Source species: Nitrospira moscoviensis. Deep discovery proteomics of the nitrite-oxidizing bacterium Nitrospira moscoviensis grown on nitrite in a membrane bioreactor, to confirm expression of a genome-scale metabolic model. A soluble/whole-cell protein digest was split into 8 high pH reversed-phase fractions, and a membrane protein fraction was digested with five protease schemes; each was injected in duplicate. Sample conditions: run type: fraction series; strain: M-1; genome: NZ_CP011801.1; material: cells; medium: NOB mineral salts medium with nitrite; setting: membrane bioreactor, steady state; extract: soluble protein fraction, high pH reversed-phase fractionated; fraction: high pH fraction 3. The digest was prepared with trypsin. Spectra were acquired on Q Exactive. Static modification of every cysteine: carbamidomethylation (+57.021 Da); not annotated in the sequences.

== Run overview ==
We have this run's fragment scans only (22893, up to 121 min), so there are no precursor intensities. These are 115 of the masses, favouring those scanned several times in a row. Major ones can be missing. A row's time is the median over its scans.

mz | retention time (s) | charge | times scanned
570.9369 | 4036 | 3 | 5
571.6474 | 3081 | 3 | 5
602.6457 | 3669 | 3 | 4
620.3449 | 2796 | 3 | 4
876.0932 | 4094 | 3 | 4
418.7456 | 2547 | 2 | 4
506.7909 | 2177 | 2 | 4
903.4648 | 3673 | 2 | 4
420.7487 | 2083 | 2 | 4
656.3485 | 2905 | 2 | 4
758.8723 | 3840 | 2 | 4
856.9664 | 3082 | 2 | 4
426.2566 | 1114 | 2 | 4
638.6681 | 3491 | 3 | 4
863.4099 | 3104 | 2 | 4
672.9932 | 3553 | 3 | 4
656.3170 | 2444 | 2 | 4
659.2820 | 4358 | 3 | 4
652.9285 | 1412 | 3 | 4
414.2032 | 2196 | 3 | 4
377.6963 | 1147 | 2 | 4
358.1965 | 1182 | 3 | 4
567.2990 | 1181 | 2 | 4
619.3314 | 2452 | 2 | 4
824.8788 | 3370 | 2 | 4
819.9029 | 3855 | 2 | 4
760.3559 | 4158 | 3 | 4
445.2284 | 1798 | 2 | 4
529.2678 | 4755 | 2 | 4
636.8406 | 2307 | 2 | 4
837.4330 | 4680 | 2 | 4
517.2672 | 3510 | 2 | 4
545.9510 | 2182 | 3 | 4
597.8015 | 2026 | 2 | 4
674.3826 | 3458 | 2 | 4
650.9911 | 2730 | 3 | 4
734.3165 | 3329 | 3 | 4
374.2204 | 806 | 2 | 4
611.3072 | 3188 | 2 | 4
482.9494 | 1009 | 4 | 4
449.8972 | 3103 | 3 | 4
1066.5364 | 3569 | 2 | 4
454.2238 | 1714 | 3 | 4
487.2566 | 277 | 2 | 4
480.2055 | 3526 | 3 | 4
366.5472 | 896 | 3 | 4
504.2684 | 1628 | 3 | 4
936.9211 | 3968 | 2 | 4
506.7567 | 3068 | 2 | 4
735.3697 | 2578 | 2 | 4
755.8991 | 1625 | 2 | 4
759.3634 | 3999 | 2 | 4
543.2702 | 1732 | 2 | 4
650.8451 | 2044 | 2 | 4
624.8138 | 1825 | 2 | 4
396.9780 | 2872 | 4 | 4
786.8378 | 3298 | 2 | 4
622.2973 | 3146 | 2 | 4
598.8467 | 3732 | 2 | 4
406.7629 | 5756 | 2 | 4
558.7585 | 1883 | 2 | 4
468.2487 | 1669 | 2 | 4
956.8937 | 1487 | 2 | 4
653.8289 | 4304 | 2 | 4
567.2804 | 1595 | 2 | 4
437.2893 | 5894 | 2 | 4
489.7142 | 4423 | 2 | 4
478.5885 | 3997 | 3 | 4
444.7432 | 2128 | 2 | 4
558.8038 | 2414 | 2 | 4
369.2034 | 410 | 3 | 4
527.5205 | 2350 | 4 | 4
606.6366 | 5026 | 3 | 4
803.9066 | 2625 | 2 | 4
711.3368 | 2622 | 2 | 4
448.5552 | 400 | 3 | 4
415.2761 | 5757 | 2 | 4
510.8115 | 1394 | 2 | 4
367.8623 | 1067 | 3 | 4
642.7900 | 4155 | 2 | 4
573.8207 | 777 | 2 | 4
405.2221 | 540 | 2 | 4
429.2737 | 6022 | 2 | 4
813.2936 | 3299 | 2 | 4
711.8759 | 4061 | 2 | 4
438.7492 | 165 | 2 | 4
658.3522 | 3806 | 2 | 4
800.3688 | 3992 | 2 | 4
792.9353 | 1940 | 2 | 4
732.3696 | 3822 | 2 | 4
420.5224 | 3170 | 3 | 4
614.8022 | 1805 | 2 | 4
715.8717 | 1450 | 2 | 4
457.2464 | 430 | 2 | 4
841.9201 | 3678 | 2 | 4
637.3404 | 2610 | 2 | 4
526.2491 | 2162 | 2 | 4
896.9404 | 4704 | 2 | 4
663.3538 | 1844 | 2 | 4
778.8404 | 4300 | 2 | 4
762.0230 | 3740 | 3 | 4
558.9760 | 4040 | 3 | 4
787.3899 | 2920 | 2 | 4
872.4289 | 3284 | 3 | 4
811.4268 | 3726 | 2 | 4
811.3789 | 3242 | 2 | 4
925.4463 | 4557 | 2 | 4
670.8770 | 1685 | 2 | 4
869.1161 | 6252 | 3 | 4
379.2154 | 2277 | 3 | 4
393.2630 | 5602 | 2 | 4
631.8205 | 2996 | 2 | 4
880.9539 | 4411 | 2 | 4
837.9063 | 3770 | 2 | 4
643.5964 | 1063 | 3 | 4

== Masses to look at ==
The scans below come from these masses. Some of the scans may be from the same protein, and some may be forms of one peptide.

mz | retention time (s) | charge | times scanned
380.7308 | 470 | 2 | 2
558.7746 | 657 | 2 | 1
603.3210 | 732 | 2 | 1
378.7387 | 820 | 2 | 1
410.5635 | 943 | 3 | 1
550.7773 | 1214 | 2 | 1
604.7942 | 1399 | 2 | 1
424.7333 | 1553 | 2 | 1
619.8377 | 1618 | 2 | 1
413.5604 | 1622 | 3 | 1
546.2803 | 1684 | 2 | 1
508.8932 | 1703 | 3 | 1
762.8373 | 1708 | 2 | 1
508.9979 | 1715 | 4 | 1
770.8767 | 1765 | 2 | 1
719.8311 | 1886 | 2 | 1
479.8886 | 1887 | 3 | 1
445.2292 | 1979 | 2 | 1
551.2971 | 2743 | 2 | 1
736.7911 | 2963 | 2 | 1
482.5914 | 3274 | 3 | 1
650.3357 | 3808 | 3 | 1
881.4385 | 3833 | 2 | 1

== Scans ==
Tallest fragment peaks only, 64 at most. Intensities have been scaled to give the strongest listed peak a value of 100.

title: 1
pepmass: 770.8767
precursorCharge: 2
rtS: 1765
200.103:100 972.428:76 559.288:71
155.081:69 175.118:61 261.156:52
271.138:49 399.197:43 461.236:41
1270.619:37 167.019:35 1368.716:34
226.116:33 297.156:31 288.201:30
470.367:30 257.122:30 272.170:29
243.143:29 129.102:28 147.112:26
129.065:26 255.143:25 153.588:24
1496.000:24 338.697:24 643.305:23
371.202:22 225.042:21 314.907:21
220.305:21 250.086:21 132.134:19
Potential peptides:
1. AGAAGAAVSTHWAEGGK (fairly high)
From: Formate--tetrahydrofolate ligase (fhs, A0A0K2GHY3)
Peak labels: 200.10 b3+ | 261.16 y3+ | 271.14 b4+ | 399.20 b6+ | 461.24 y5+ | 1270.62 y13+ | 257.12 int(GAAG) | 243.14 y3-H2O+ | 129.10 y1-H2O+ | 147.11 y1+ | 129.07 b2+ | 371.20 a6+

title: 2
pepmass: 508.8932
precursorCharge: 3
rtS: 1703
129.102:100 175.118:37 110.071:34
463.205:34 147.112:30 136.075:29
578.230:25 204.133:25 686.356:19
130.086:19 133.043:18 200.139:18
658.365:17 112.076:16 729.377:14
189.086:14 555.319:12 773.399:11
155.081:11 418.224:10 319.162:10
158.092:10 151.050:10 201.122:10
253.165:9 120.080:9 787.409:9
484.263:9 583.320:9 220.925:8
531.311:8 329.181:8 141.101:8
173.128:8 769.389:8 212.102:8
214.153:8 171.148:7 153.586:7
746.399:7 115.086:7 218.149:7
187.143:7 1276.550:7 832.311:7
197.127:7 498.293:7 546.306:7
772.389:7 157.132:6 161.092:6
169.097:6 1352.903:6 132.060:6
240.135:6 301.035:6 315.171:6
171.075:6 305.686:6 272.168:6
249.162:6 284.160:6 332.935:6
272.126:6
Potential peptides:
1. LRVEGMTCDGCAR (high)
From: Mercuric reductase (merA, A0A0K2GIB4)
Peak labels: 175.12 y1+ | 463.21 y4+ | 578.23 y5+ | 686.36 b6+ | 133.04 imm. C(cam) | 658.37 a6+ | 555.32 b5+ | 158.09 y1-NH3+ | 253.17 b2-NH3+ | 787.41 b7+ | 769.39 b7-H2O+ | 498.29 b4+

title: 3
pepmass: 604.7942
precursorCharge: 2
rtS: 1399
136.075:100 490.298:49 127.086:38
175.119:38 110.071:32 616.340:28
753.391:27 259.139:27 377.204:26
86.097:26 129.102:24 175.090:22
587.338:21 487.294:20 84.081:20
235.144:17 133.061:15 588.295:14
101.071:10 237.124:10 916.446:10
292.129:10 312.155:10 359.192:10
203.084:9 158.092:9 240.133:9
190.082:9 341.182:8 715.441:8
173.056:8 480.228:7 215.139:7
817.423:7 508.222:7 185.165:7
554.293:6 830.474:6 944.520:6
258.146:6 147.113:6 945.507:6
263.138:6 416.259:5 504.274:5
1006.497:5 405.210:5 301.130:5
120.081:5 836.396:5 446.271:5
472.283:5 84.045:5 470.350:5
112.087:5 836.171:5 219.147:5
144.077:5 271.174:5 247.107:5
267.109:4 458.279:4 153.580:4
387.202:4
Potential peptides:
1. GAYYHEAGALR isolated at M+1 (high)
From: Glucose-6-phosphate 1-dehydrogenase (zwf2, A0A0K2GC32)
Peak labels: 136.08 imm. Y | 175.12 y1+ | 110.07 imm. H | 616.34 y6+ | 753.39 y7+ | 377.20 y7++ | 86.10 imm. L/I | 487.29 y5+ | 101.07 a2+ | 916.45 y8+ | 292.13 b3+ | 158.09 y1-NH3+ | 416.26 y4+ | 301.13 int(YH) | 84.05 imm. E-H2O | 112.09 imm. R-NH3 | 271.17 y2-NH3+ | 267.11 int(HE)

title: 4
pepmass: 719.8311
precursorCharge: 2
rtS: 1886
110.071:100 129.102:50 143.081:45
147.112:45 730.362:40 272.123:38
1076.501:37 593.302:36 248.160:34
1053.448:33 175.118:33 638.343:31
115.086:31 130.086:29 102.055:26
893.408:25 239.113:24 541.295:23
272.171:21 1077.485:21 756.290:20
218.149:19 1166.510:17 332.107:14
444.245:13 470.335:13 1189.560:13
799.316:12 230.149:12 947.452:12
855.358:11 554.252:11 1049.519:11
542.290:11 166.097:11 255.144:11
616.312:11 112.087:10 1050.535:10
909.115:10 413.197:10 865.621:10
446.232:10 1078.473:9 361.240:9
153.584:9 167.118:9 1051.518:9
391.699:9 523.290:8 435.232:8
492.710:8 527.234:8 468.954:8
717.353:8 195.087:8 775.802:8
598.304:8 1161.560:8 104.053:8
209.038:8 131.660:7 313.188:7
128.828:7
Potential peptides:
1. AAELCYHSAYPR isolated at M+1 (high)
From: Mercuric reductase (merA, A0A0K2GIB4)
Peak labels: 110.07 imm. H | 143.08 b2+ | 730.36 y6+ | 272.12 b3+ | 593.30 y5+ | 1053.45 y8+ | 175.12 y1+ | 115.09 a2+ | 102.06 imm. E | 272.17 y2+ | 255.14 y2-NH3+ | 112.09 imm. R-NH3 | 435.23 y3+ | 527.23 y8++

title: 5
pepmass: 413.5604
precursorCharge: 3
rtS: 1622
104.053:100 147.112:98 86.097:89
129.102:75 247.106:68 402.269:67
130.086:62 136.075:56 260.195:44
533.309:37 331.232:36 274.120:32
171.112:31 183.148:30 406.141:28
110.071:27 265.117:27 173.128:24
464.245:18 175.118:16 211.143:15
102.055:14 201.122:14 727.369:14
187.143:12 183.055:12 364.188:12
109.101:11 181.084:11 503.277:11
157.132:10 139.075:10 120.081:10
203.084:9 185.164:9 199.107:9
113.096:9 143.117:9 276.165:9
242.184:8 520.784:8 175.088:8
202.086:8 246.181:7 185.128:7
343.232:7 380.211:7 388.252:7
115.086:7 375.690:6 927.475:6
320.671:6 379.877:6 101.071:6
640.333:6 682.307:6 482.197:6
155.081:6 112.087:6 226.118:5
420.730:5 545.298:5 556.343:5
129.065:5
Potential peptides:
1. TPLSLSHDAAVK (high)
From: Formate--tetrahydrofolate ligase (fhs, A0A0K2GHY3)
Peak labels: 147.11 y1+ | 86.10 imm. L/I | 129.10 y1-H2O+ | 130.09 y1-NH3+ | 171.11 a2+ | 110.07 imm. H | 464.25 y9++ | 727.37 y7+ | 364.19 y7++ | 503.28 y5+ | 199.11 b2+ | 520.78 y10++ | 246.18 y2+ | 380.21 y11+++ iso1 | 388.25 y4+ | 927.48 y9+ | 320.67 y6++ | 379.88 y11+++ | 640.33 y6+ | 420.73 y8++

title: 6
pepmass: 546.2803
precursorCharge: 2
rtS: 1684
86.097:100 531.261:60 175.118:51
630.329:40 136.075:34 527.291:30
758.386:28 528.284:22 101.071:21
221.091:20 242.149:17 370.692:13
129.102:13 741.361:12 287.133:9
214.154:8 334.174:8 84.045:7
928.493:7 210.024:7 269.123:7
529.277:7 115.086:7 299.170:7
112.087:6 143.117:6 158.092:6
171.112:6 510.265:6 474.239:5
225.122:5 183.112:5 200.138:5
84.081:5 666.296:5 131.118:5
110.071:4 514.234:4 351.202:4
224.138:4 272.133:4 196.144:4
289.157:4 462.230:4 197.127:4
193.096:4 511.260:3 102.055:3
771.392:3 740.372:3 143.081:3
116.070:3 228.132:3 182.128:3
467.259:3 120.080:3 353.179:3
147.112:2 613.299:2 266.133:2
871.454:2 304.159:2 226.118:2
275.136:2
Potential peptides:
1. YGIQVGGQNR (high)
From: Pyrroline-5-carboxylate reductase (proC, A0A0K2G8X8)
Peak labels: 86.10 imm. L/I | 531.26 y5+ | 175.12 y1+ | 630.33 y6+ | 136.08 imm. Y | 758.39 y7+ | 101.07 imm. Q | 221.09 b2+ | 242.15 int(IQ) | 741.36 y7-NH3+ | 214.15 int(IQ-CO) | 334.17 b3+ | 84.05 imm. Q-NH3 | 928.49 y9+ | 299.17 int(GIQ) | 112.09 imm. R-NH3 | 143.12 int(GI-CO) | 158.09 y1-NH3+ | 171.11 int(GI) | 474.24 y4+ | 200.14 int(QV-CO) | 514.23 y5-NH3+ | 272.13 y2-NH3+ | 289.16 y2+ | 462.23 b4+ | 193.10 a2+ | 228.13 int(QV) | 613.30 y6-NH3+ | 266.13 y5++

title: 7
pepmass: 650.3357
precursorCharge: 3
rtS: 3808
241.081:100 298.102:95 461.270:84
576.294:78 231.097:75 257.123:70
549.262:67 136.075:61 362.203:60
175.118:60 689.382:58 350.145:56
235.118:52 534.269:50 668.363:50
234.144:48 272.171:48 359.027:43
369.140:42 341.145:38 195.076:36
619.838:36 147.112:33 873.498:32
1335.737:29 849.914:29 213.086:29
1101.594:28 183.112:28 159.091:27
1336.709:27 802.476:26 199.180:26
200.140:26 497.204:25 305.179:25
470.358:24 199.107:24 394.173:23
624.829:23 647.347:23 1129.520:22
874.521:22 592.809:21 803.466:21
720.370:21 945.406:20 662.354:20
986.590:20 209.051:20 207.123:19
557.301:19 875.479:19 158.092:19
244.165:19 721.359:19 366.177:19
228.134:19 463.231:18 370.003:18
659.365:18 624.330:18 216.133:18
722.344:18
Potential peptides:
1. EEGAQVPHDLAIIDVGASK (high)
From: GspL periplasmic domain-containing protein (NITMOv2_2113, A0A0K2GC50)
Peak labels: 241.08 b2-H2O+ | 298.10 b3-H2O+ | 461.27 y5+ | 576.29 y6+ | 231.10 a2+ | 257.12 int(GAQ) | 362.20 y4+ | 689.38 y7+ | 350.15 int(PHD) | 235.12 int(PH) | 668.36 y13++ | 234.14 y2+ | 369.14 b4-H2O+ | 619.84 y12++ | 147.11 y1+ | 873.50 y9+ | 1335.74 y13+ | 849.91 b17-NH3++ | 1101.59 y11+ | 802.48 y8+ | 200.14 int(QV-CO) | 497.20 b5-H2O+ | 305.18 y3+ | 647.35 int(PHDLAI) | 1129.52 b11-H2O+ | 945.41 b9-H2O+ | 986.59 y10+ | 207.12 int(PH-CO) | 366.18 int(HDL) | 228.13 int(QV) | 463.23 int(PHDL) | 659.37 y13-H2O++ | 216.13 y2-H2O+

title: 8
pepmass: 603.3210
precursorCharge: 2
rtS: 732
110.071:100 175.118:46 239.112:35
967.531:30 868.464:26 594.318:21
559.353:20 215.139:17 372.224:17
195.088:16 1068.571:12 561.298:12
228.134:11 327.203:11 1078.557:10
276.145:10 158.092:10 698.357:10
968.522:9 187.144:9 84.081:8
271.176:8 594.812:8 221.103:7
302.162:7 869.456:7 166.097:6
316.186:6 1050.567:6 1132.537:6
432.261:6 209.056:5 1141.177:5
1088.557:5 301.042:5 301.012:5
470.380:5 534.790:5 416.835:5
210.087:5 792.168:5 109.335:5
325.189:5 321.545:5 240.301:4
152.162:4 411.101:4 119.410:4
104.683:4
Potential peptides:
1. HTVGLHEASVR (high)
From: Bifunctional uridylyltransferase/uridylyl-removing enzyme (glnD, A0A0K2GAR8)
Peak labels: 110.07 imm. H | 175.12 y1+ | 239.11 b2+ | 967.53 y9+ | 868.46 y8+ | 594.32 prec-H2O++ | 1068.57 y10+ | 561.30 y5+ | 158.09 y1-NH3+ | 698.36 y6+ | 594.81 prec-NH3++ | 221.10 b2-H2O+ | 1050.57 y10-H2O+ | 432.26 y4+ | 534.79 y10++

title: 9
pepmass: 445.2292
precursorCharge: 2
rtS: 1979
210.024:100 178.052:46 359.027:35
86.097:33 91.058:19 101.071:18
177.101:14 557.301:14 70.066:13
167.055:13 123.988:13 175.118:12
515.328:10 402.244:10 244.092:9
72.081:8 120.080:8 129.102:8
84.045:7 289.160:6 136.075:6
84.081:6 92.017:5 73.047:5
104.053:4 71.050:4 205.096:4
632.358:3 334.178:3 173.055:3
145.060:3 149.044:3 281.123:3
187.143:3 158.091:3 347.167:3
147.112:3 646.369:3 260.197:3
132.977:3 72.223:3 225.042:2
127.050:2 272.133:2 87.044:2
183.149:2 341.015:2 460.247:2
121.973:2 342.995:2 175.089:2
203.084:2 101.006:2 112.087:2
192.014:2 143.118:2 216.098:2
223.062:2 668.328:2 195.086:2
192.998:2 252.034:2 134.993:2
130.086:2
Potential peptides:
1. GDAMLLGGR (high)
From: Mercuric reductase (merA, A0A0K2GIB4)
Peak labels: 86.10 imm. L/I | 175.12 y1+ | 515.33 y5+ | 402.24 y4+ | 244.09 b3+ | 289.16 y3+ | 104.05 imm. M | 173.06 b2+ | 145.06 a2+ | 158.09 y1-NH3+ | 646.37 y6+ | 272.13 y3-NH3+ | 112.09 imm. R-NH3 | 216.10 a3+

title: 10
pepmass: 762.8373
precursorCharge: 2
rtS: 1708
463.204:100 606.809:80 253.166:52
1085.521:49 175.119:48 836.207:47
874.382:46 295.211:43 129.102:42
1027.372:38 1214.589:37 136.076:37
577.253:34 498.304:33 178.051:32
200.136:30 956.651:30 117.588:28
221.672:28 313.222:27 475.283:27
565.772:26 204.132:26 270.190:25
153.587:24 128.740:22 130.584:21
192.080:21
Same neutral mass as scan 2, at another charge and at about the same time. Recurring here: scan 2's b4+, y1+ and y4+.
Potential peptides:
1. LRVEGMTCDGCAR (fairly high)
From: Mercuric reductase (merA, A0A0K2GIB4)
Peak labels: 463.20 y4+ | 253.17 b2-NH3+ | 175.12 y1+ | 1027.37 y9+ | 498.30 b4+ | 270.19 b2+

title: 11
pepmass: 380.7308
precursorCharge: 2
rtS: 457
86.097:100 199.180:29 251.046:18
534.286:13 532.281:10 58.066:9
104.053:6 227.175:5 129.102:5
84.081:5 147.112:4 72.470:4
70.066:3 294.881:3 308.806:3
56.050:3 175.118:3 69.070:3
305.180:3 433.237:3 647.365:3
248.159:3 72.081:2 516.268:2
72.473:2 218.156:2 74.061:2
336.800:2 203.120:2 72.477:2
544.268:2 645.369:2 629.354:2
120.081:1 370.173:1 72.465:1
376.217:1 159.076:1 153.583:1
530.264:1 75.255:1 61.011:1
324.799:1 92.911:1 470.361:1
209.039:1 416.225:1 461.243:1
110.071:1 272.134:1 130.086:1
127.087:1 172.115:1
Potential peptides:
1. ILTGAGTK (high)
From: UPF0301 protein NITMOv2_3594 (NITMOv2_3594, A0A0K2GGC1)
Peak labels: 86.10 imm. L/I | 199.18 a2+ | 534.29 y6+ | 227.18 b2+ | 129.10 y1-H2O+ | 84.08 imm. K-NH3 | 147.11 y1+ | 305.18 y3+ | 433.24 y5+ | 647.37 y7+ | 248.16 y2+ | 74.06 imm. T | 629.35 y7-H2O+ | 376.22 y4+ | 159.08 int(TG) | 130.09 y1-NH3+

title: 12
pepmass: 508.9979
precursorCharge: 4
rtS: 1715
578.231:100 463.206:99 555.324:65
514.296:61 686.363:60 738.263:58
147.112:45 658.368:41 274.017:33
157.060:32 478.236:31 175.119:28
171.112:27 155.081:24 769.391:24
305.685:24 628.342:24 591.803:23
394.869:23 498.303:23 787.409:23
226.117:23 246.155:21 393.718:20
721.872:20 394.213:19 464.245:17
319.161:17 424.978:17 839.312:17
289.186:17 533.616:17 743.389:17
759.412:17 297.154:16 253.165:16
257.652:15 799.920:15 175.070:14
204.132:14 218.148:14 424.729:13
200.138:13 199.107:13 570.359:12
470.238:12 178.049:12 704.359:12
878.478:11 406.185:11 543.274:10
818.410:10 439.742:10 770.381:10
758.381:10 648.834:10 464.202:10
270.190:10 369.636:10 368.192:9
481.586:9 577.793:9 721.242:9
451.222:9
Potential peptides:
1. VHVRLRVEGM[Oxidation]TCDGCAR isolated at M+1 (fairly high)
From: Mercuric reductase (merA, A0A0K2GIB4)
Peak labels: 578.23 y5+ | 463.21 y4+ | 738.26 y6+ | 175.12 y1+ | 498.30 int(LRVE) | 246.16 y2+ | 839.31 y7+ | 406.19 y3+ | 369.64 y6++ | 721.24 y6-NH3+

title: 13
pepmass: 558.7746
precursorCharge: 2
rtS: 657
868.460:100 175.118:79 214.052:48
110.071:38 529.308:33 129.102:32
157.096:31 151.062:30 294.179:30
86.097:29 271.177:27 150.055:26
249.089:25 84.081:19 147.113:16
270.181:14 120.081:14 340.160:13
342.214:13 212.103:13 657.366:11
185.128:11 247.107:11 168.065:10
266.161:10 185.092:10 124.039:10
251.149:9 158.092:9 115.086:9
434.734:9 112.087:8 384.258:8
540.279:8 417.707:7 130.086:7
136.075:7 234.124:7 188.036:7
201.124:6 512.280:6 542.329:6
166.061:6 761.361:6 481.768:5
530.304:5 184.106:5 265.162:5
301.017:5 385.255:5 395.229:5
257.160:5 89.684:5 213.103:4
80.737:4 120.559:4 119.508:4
Potential peptides:
1. TM[Oxidation]PNQPSAVR (fairly high)
From: Pyrroline-5-carboxylate reductase (proC, A0A0K2G8X8)
Peak labels: 868.46 y8+ | 175.12 y1+ | 529.31 y5+ | 249.09 b2+ | 340.16 int(PNQ) | 657.37 y6+ | 185.09 b2-CH4SO+ | 158.09 y1-NH3+ | 434.73 y8++ | 112.09 imm. R-NH3 | 512.28 y5-NH3+ | 257.16 y2-NH3+

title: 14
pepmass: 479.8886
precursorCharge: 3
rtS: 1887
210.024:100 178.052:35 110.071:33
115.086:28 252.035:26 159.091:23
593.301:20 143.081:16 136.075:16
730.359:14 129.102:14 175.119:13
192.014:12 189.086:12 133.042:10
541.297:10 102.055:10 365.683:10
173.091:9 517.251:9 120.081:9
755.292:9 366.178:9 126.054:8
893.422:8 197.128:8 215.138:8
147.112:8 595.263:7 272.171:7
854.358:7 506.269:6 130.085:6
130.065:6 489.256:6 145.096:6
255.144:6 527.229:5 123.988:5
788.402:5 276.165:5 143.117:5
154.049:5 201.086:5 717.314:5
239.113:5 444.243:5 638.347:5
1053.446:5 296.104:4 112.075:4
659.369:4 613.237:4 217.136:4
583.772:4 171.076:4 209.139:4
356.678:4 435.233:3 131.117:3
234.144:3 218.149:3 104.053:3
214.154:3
Potential peptides:
1. AAELCYHSAYPR (high)
From: Mercuric reductase (merA, A0A0K2GIB4)
Peak labels: 110.07 imm. H | 115.09 a2+ | 593.30 y5+ | 143.08 b2+ | 136.08 imm. Y | 730.36 y6+ | 175.12 y1+ | 133.04 imm. C(cam) | 102.06 imm. E | 365.68 y6++ | 893.42 y7+ | 272.17 y2+ | 506.27 y4+ | 255.14 y2-NH3+ | 527.23 y8++ | 1053.45 y8+ | 583.77 y9++ | 356.68 y6-H2O++ | 435.23 y3+

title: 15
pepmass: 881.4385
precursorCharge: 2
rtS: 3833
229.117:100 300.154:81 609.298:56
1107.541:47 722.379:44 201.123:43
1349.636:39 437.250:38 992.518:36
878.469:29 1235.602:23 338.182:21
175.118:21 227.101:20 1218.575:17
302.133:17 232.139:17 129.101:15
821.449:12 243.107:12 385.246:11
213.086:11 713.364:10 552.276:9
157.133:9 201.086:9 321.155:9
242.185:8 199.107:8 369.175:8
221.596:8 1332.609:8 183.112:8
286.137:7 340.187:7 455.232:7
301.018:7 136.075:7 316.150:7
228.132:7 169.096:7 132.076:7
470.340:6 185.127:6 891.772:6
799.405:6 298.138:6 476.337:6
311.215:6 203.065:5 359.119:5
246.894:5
Potential peptides:
1. VEALNQDNGVLGDVYR (high)
From: Bifunctional uridylyltransferase/uridylyl-removing enzyme (glnD, A0A0K2GAR8)
Peak labels: 229.12 b2+ | 300.15 b3+ | 609.30 y5+ | 1107.54 y10+ | 722.38 y6+ | 201.12 a2+ | 1349.64 y12+ | 437.25 y3+ | 992.52 y9+ | 878.47 y8+ | 1235.60 y11+ | 338.18 y2+ | 175.12 y1+ | 1218.58 y11-NH3+ | 821.45 y7+ | 243.11 int(NQ) | 552.28 y4+ | 157.13 int(AL-CO) | 201.09 int(EA) | 321.16 y2-NH3+ | 1332.61 y12-NH3+ | 286.14 int(LGD) | 136.08 imm. Y | 228.13 int(LN) | 185.13 int(AL)

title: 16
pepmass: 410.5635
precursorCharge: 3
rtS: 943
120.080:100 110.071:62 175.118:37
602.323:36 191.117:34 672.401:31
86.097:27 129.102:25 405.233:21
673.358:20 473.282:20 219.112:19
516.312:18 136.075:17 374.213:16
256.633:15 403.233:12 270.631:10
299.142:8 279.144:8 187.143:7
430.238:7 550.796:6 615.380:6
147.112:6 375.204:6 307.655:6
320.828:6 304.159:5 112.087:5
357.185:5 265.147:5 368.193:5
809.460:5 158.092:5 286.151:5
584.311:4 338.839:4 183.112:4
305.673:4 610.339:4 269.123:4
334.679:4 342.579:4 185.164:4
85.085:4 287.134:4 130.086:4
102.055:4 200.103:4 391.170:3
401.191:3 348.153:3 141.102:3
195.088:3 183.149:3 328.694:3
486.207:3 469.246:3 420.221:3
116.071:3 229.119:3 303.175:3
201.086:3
Potential peptides:
1. KAGYHGVIVER isolated at M+1 (high)
From: Mercuric reductase (merA, A0A0K2GIB4)
Peak labels: 120.08 b3-H2O++ | 110.07 imm. H | 175.12 y1+ | 672.40 y6+ | 86.10 imm. L/I | 405.23 y7++ | 516.31 y4+ | 136.08 imm. Y | 403.23 y3+ | 270.63 b5-NH3++ | 299.14 b6-NH3++ | 279.14 b5++ | 550.80 y10++ | 615.38 y5+ | 307.66 b6++ | 304.16 y2+ | 112.09 imm. R-NH3 | 357.19 b7++ | 809.46 y7+ | 158.09 y1-NH3+ | 286.15 y2-H2O+ | 183.11 b2-NH3+ | 287.13 y2-NH3+ | 102.06 imm. E | 195.09 int(HG) | 420.22 b4+ | 229.12 int(VE)

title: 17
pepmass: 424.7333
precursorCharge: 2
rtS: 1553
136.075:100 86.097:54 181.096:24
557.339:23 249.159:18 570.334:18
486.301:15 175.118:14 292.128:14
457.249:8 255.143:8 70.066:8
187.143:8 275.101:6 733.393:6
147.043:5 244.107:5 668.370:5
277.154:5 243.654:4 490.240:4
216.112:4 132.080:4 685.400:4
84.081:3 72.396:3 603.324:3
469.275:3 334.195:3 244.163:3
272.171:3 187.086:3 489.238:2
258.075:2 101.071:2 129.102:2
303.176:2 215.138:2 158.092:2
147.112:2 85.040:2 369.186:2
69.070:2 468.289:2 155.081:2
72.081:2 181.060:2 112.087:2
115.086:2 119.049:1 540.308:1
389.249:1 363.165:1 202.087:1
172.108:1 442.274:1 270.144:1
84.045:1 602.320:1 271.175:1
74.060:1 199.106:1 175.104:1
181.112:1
Potential peptides:
1. YQAPTIR (high)
From: Bifunctional uridylyltransferase/uridylyl-removing enzyme (glnD, A0A0K2GAR8)
Peak labels: 136.08 imm. Y | 86.10 imm. L/I | 181.10 int(PT-H2O) | 557.34 y5+ | 486.30 y4+ | 175.12 y1+ | 292.13 b2+ | 70.07 imm. P | 187.14 int(TI-CO) | 275.10 b2-NH3+ | 668.37 y6-NH3+ | 243.65 y4++ | 685.40 y6+ | 469.28 y4-NH3+ | 334.20 y6-H2O++ | 101.07 imm. Q | 215.14 int(TI) | 158.09 y1-NH3+ | 468.29 y4-H2O+ | 112.09 imm. R-NH3 | 540.31 y5-NH3+ | 389.25 y3+ | 363.17 b3+ | 270.14 int(APT) | 84.05 imm. Q-NH3 | 271.18 y2-NH3+ | 74.06 imm. T | 199.11 int(PT)

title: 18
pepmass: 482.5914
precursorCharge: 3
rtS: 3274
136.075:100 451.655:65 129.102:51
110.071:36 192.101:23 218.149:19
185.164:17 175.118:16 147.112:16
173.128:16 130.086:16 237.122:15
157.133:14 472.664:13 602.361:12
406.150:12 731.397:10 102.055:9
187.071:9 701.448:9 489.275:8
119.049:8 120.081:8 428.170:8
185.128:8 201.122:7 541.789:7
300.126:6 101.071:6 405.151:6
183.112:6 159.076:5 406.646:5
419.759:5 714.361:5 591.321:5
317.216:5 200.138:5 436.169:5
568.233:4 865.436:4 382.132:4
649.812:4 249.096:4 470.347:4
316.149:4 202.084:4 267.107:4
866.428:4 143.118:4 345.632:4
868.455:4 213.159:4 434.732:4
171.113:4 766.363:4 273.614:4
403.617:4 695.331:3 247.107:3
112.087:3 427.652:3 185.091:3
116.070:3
Potential peptides:
1. YTVDEHSLLAVAK (high)
From: Bifunctional uridylyltransferase/uridylyl-removing enzyme (glnD, A0A0K2GAR8)
Peak labels: 136.08 imm. Y | 129.10 y1-H2O+ | 110.07 imm. H | 218.15 y2+ | 147.11 y1+ | 130.09 y1-NH3+ | 237.12 a2+ | 102.06 imm. E | 701.45 y7+ | 201.12 y2-NH3+ | 541.79 y10++ | 419.76 y8++ | 591.32 y11++ | 317.22 y3+ | 200.14 y2-H2O+ | 382.13 int(DEH) | 316.15 int(TVD) | 247.11 b2-H2O+

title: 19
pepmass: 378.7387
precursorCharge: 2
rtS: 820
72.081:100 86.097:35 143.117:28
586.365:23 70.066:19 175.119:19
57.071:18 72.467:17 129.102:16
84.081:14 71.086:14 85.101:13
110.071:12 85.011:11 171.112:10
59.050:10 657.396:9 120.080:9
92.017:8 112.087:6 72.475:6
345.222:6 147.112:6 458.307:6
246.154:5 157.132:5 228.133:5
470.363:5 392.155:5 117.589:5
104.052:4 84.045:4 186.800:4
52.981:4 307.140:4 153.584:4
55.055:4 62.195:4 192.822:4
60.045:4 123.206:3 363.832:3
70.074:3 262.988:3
Potential peptides:
1. VAGAIVAR (high)
From: Uncharacterized protein (NITMOv2_3303, A0A0K2GFG6)
Peak labels: 72.08 imm. V | 86.10 imm. L/I | 143.12 a2+ | 586.37 y6+ | 175.12 y1+ | 171.11 b2+ | 657.40 y7+ | 112.09 imm. R-NH3 | 345.22 y3+ | 458.31 y4+ | 246.15 y2+ | 228.13 b3+

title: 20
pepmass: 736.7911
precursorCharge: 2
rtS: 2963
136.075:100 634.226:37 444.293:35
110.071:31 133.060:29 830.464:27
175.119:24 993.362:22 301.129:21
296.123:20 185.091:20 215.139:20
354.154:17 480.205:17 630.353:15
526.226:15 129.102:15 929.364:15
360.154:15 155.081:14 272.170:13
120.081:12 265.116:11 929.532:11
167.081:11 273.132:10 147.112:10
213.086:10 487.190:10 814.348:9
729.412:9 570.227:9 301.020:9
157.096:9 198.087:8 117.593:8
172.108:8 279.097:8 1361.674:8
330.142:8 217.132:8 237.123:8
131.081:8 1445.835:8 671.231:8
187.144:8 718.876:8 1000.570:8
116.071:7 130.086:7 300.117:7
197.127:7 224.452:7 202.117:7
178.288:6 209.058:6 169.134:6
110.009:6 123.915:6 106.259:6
Potential peptides:
1. HYADM[Oxidation]PFDPSYN (high)
From: UPF0301 protein NITMOv2_3594 (NITMOv2_3594, A0A0K2GGC1)
Peak labels: 136.08 imm. Y | 634.23 b5+ | 110.07 imm. H | 133.06 y1+ | 301.13 b2+ | 296.12 y2+ | 354.15 b3-H2O+ | 480.21 y4+ | 360.15 int(PFD) | 120.08 imm. F | 273.13 a2+ | 487.19 b4+ | 814.35 b7-CH4SO+ | 570.23 b5-CH4SO+ | 279.10 y2-NH3+ | 300.12 int(DPS)
Apparently also in the isolation window: QAGTNAVTVADGVIR [z=2] - 175.12 y1+ | 444.29 y4+ | 630.35 y6+ | 830.46 y8+ | 929.53 y9+ | 1000.57 y10+

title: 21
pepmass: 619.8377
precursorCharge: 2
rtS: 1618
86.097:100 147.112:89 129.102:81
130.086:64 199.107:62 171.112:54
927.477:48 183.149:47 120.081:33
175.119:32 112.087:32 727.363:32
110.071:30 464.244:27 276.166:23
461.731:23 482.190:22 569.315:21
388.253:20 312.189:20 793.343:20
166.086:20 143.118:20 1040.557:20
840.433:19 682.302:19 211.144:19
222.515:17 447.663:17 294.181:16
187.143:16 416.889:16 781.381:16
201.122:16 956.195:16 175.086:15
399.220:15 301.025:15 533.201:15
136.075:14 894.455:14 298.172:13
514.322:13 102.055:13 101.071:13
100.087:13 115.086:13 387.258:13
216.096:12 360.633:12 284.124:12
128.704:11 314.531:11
Same neutral mass as scan 5, at another charge and at about the same time. Shared peaks include scan 5's b2+, y1+, y4+, y7+, y9+ and y9++.
Potential peptides:
1. TPLSLSHDAAVK (high)
From: Formate--tetrahydrofolate ligase (fhs, A0A0K2GHY3)
Peak labels: 86.10 imm. L/I | 147.11 y1+ | 129.10 y1-H2O+ | 130.09 y1-NH3+ | 199.11 b2+ | 171.11 a2+ | 927.48 y9+ | 183.15 int(PL-CO) | 727.36 y7+ | 110.07 imm. H | 464.24 y9++ | 461.73 b9++ | 569.32 y11++ | 388.25 y4+ | 312.19 b3+ | 1040.56 y10+ | 840.43 y8+ | 211.14 int(PL) | 294.18 b3-H2O+ | 201.12 int(LS) | 399.22 b4+ | 298.17 int(PLS)

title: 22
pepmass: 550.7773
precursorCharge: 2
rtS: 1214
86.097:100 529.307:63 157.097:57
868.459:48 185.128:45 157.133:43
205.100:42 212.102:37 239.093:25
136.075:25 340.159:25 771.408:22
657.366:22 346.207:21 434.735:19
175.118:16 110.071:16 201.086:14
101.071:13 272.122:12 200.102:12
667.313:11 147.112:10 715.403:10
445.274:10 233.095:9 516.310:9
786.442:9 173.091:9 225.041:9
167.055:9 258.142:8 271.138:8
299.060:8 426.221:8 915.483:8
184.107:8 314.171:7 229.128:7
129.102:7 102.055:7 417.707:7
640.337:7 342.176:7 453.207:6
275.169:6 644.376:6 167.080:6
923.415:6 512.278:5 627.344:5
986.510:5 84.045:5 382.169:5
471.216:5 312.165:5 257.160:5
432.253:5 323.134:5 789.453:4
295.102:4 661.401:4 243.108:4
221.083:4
Compared with scan 13, the neutral mass is about 15.99 Da lighter. Shared peaks include scan 13's y1+, y5+, y6+, y8+ and y8++. Moved by the same mass: scan 13's b2+ to 233.10.
Potential peptides:
1. TMPNQPSAVR (high)
From: Pyrroline-5-carboxylate reductase (proC, A0A0K2G8X8)
Peak labels: 529.31 y5+ | 868.46 y8+ | 205.10 a2+ | 340.16 int(PNQ) | 771.41 y7+ | 657.37 y6+ | 434.74 y8++ | 175.12 y1+ | 101.07 imm. Q | 233.10 b2+ | 258.14 int(SAV) | 426.22 y8-NH3++ | 640.34 y6-NH3+ | 512.28 y5-NH3+ | 84.05 imm. Q-NH3 | 257.16 y2-NH3+ | 432.25 y4+

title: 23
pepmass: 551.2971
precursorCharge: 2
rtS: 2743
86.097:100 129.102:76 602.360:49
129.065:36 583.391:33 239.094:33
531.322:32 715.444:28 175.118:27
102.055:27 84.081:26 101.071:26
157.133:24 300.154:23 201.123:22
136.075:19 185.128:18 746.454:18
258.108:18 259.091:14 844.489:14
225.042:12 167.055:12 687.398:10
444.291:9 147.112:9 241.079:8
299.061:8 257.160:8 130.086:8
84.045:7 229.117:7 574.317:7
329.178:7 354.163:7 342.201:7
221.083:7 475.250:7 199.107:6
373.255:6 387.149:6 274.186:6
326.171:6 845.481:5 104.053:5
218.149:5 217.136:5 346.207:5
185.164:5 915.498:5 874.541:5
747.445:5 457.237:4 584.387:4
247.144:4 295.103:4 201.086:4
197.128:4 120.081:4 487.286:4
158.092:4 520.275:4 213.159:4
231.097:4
Potential peptides:
1. GAEELASAVVR (high)
From: Formate--tetrahydrofolate ligase (fhs, A0A0K2GHY3)
Peak labels: 86.10 imm. L/I | 602.36 y6+ | 129.07 b2+ | 531.32 y5+ | 715.44 y7+ | 175.12 y1+ | 102.06 imm. E | 101.07 a2+ | 258.11 b3+ | 844.49 y8+ | 444.29 y4+ | 257.16 y2-NH3+ | 84.05 imm. E-H2O | 373.26 y3+ | 387.15 b4+ | 274.19 y2+ | 158.09 y1-NH3+
Apparently also in the isolation window: LADILVEQAK [z=2] - 147.11 y1+ | 185.13 b2+ | 218.15 y2+ | 300.15 b3+ | 346.21 y3+ | 475.25 y4+ | 574.32 y5+ | 687.40 y6+

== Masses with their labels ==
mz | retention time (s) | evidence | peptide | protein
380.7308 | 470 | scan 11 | ILTGAGTK | UPF0301 protein NITMOv2_3594 (A0A0K2GGC1)
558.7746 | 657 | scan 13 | TM[Oxidation]PNQPSAVR | proC
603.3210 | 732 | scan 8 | HTVGLHEASVR | glnD
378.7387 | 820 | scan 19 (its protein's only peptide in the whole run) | VAGAIVAR | Uncharacterized protein (A0A0K2GFG6) (rests on one peptide)
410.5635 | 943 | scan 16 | KAGYHGVIVER isolated at M+1 | merA
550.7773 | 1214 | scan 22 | TMPNQPSAVR | proC
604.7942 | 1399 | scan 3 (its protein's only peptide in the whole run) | GAYYHEAGALR isolated at M+1 | zwf2 (rests on one peptide)
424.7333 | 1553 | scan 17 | YQAPTIR | glnD
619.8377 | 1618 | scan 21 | TPLSLSHDAAVK | fhs
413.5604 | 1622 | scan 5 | TPLSLSHDAAVK | fhs
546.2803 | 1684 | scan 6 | YGIQVGGQNR | proC
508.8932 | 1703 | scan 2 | LRVEGMTCDGCAR | merA
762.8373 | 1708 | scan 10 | LRVEGMTCDGCAR | merA
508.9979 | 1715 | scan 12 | VHVRLRVEGM[Oxidation]TCDGCAR isolated at M+1 | merA
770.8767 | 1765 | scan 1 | AGAAGAAVSTHWAEGGK | fhs
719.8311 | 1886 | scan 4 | AAELCYHSAYPR isolated at M+1 | merA
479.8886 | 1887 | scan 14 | AAELCYHSAYPR | merA
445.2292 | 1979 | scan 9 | GDAMLLGGR | merA
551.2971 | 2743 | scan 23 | GAEELASAVVR | fhs
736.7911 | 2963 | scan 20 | HYADM[Oxidation]PFDPSYN | UPF0301 protein NITMOv2_3594 (A0A0K2GGC1)
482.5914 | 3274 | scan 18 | YTVDEHSLLAVAK | glnD
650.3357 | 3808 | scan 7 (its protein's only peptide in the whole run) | EEGAQVPHDLAIIDVGASK | GspL periplasmic domain-containing protein (A0A0K2GC50) (rests on one peptide)
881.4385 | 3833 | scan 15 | VEALNQDNGVLGDVYR | glnD

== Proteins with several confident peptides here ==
- Scans 1, 5, 21 and 23: 3 peptides of Formate--tetrahydrofolate ligase (fhs, A0A0K2GHY3). These scans cover residues 402-429 and 492-503 of its 560 residues.
- Scans 2, 4, 9, 10, 12, 14 and 16: 5 peptides of Mercuric reductase (merA, A0A0K2GIB4). These scans cover residues 5-21, 65-75, 143-154 and 201-209 of its 554 residues.
- Scans 6, 13 and 22: 2 peptides of Pyrroline-5-carboxylate reductase (proC, A0A0K2G8X8). These scans cover residues 54-63 and 122-131 of its 272 residues.
- Scans 8, 15, 17 and 18: 4 peptides of Bifunctional uridylyltransferase/uridylyl-removing enzyme (glnD, A0A0K2GAR8). These scans cover residues 230-236, 310-320 and 458-486 of its 891 residues.
- Scans 11 and 20: 2 peptides of UPF0301 protein NITMOv2_3594 (NITMOv2_3594, A0A0K2GGC1). These scans cover residues 110-117 and 175-186 of its 186 residues.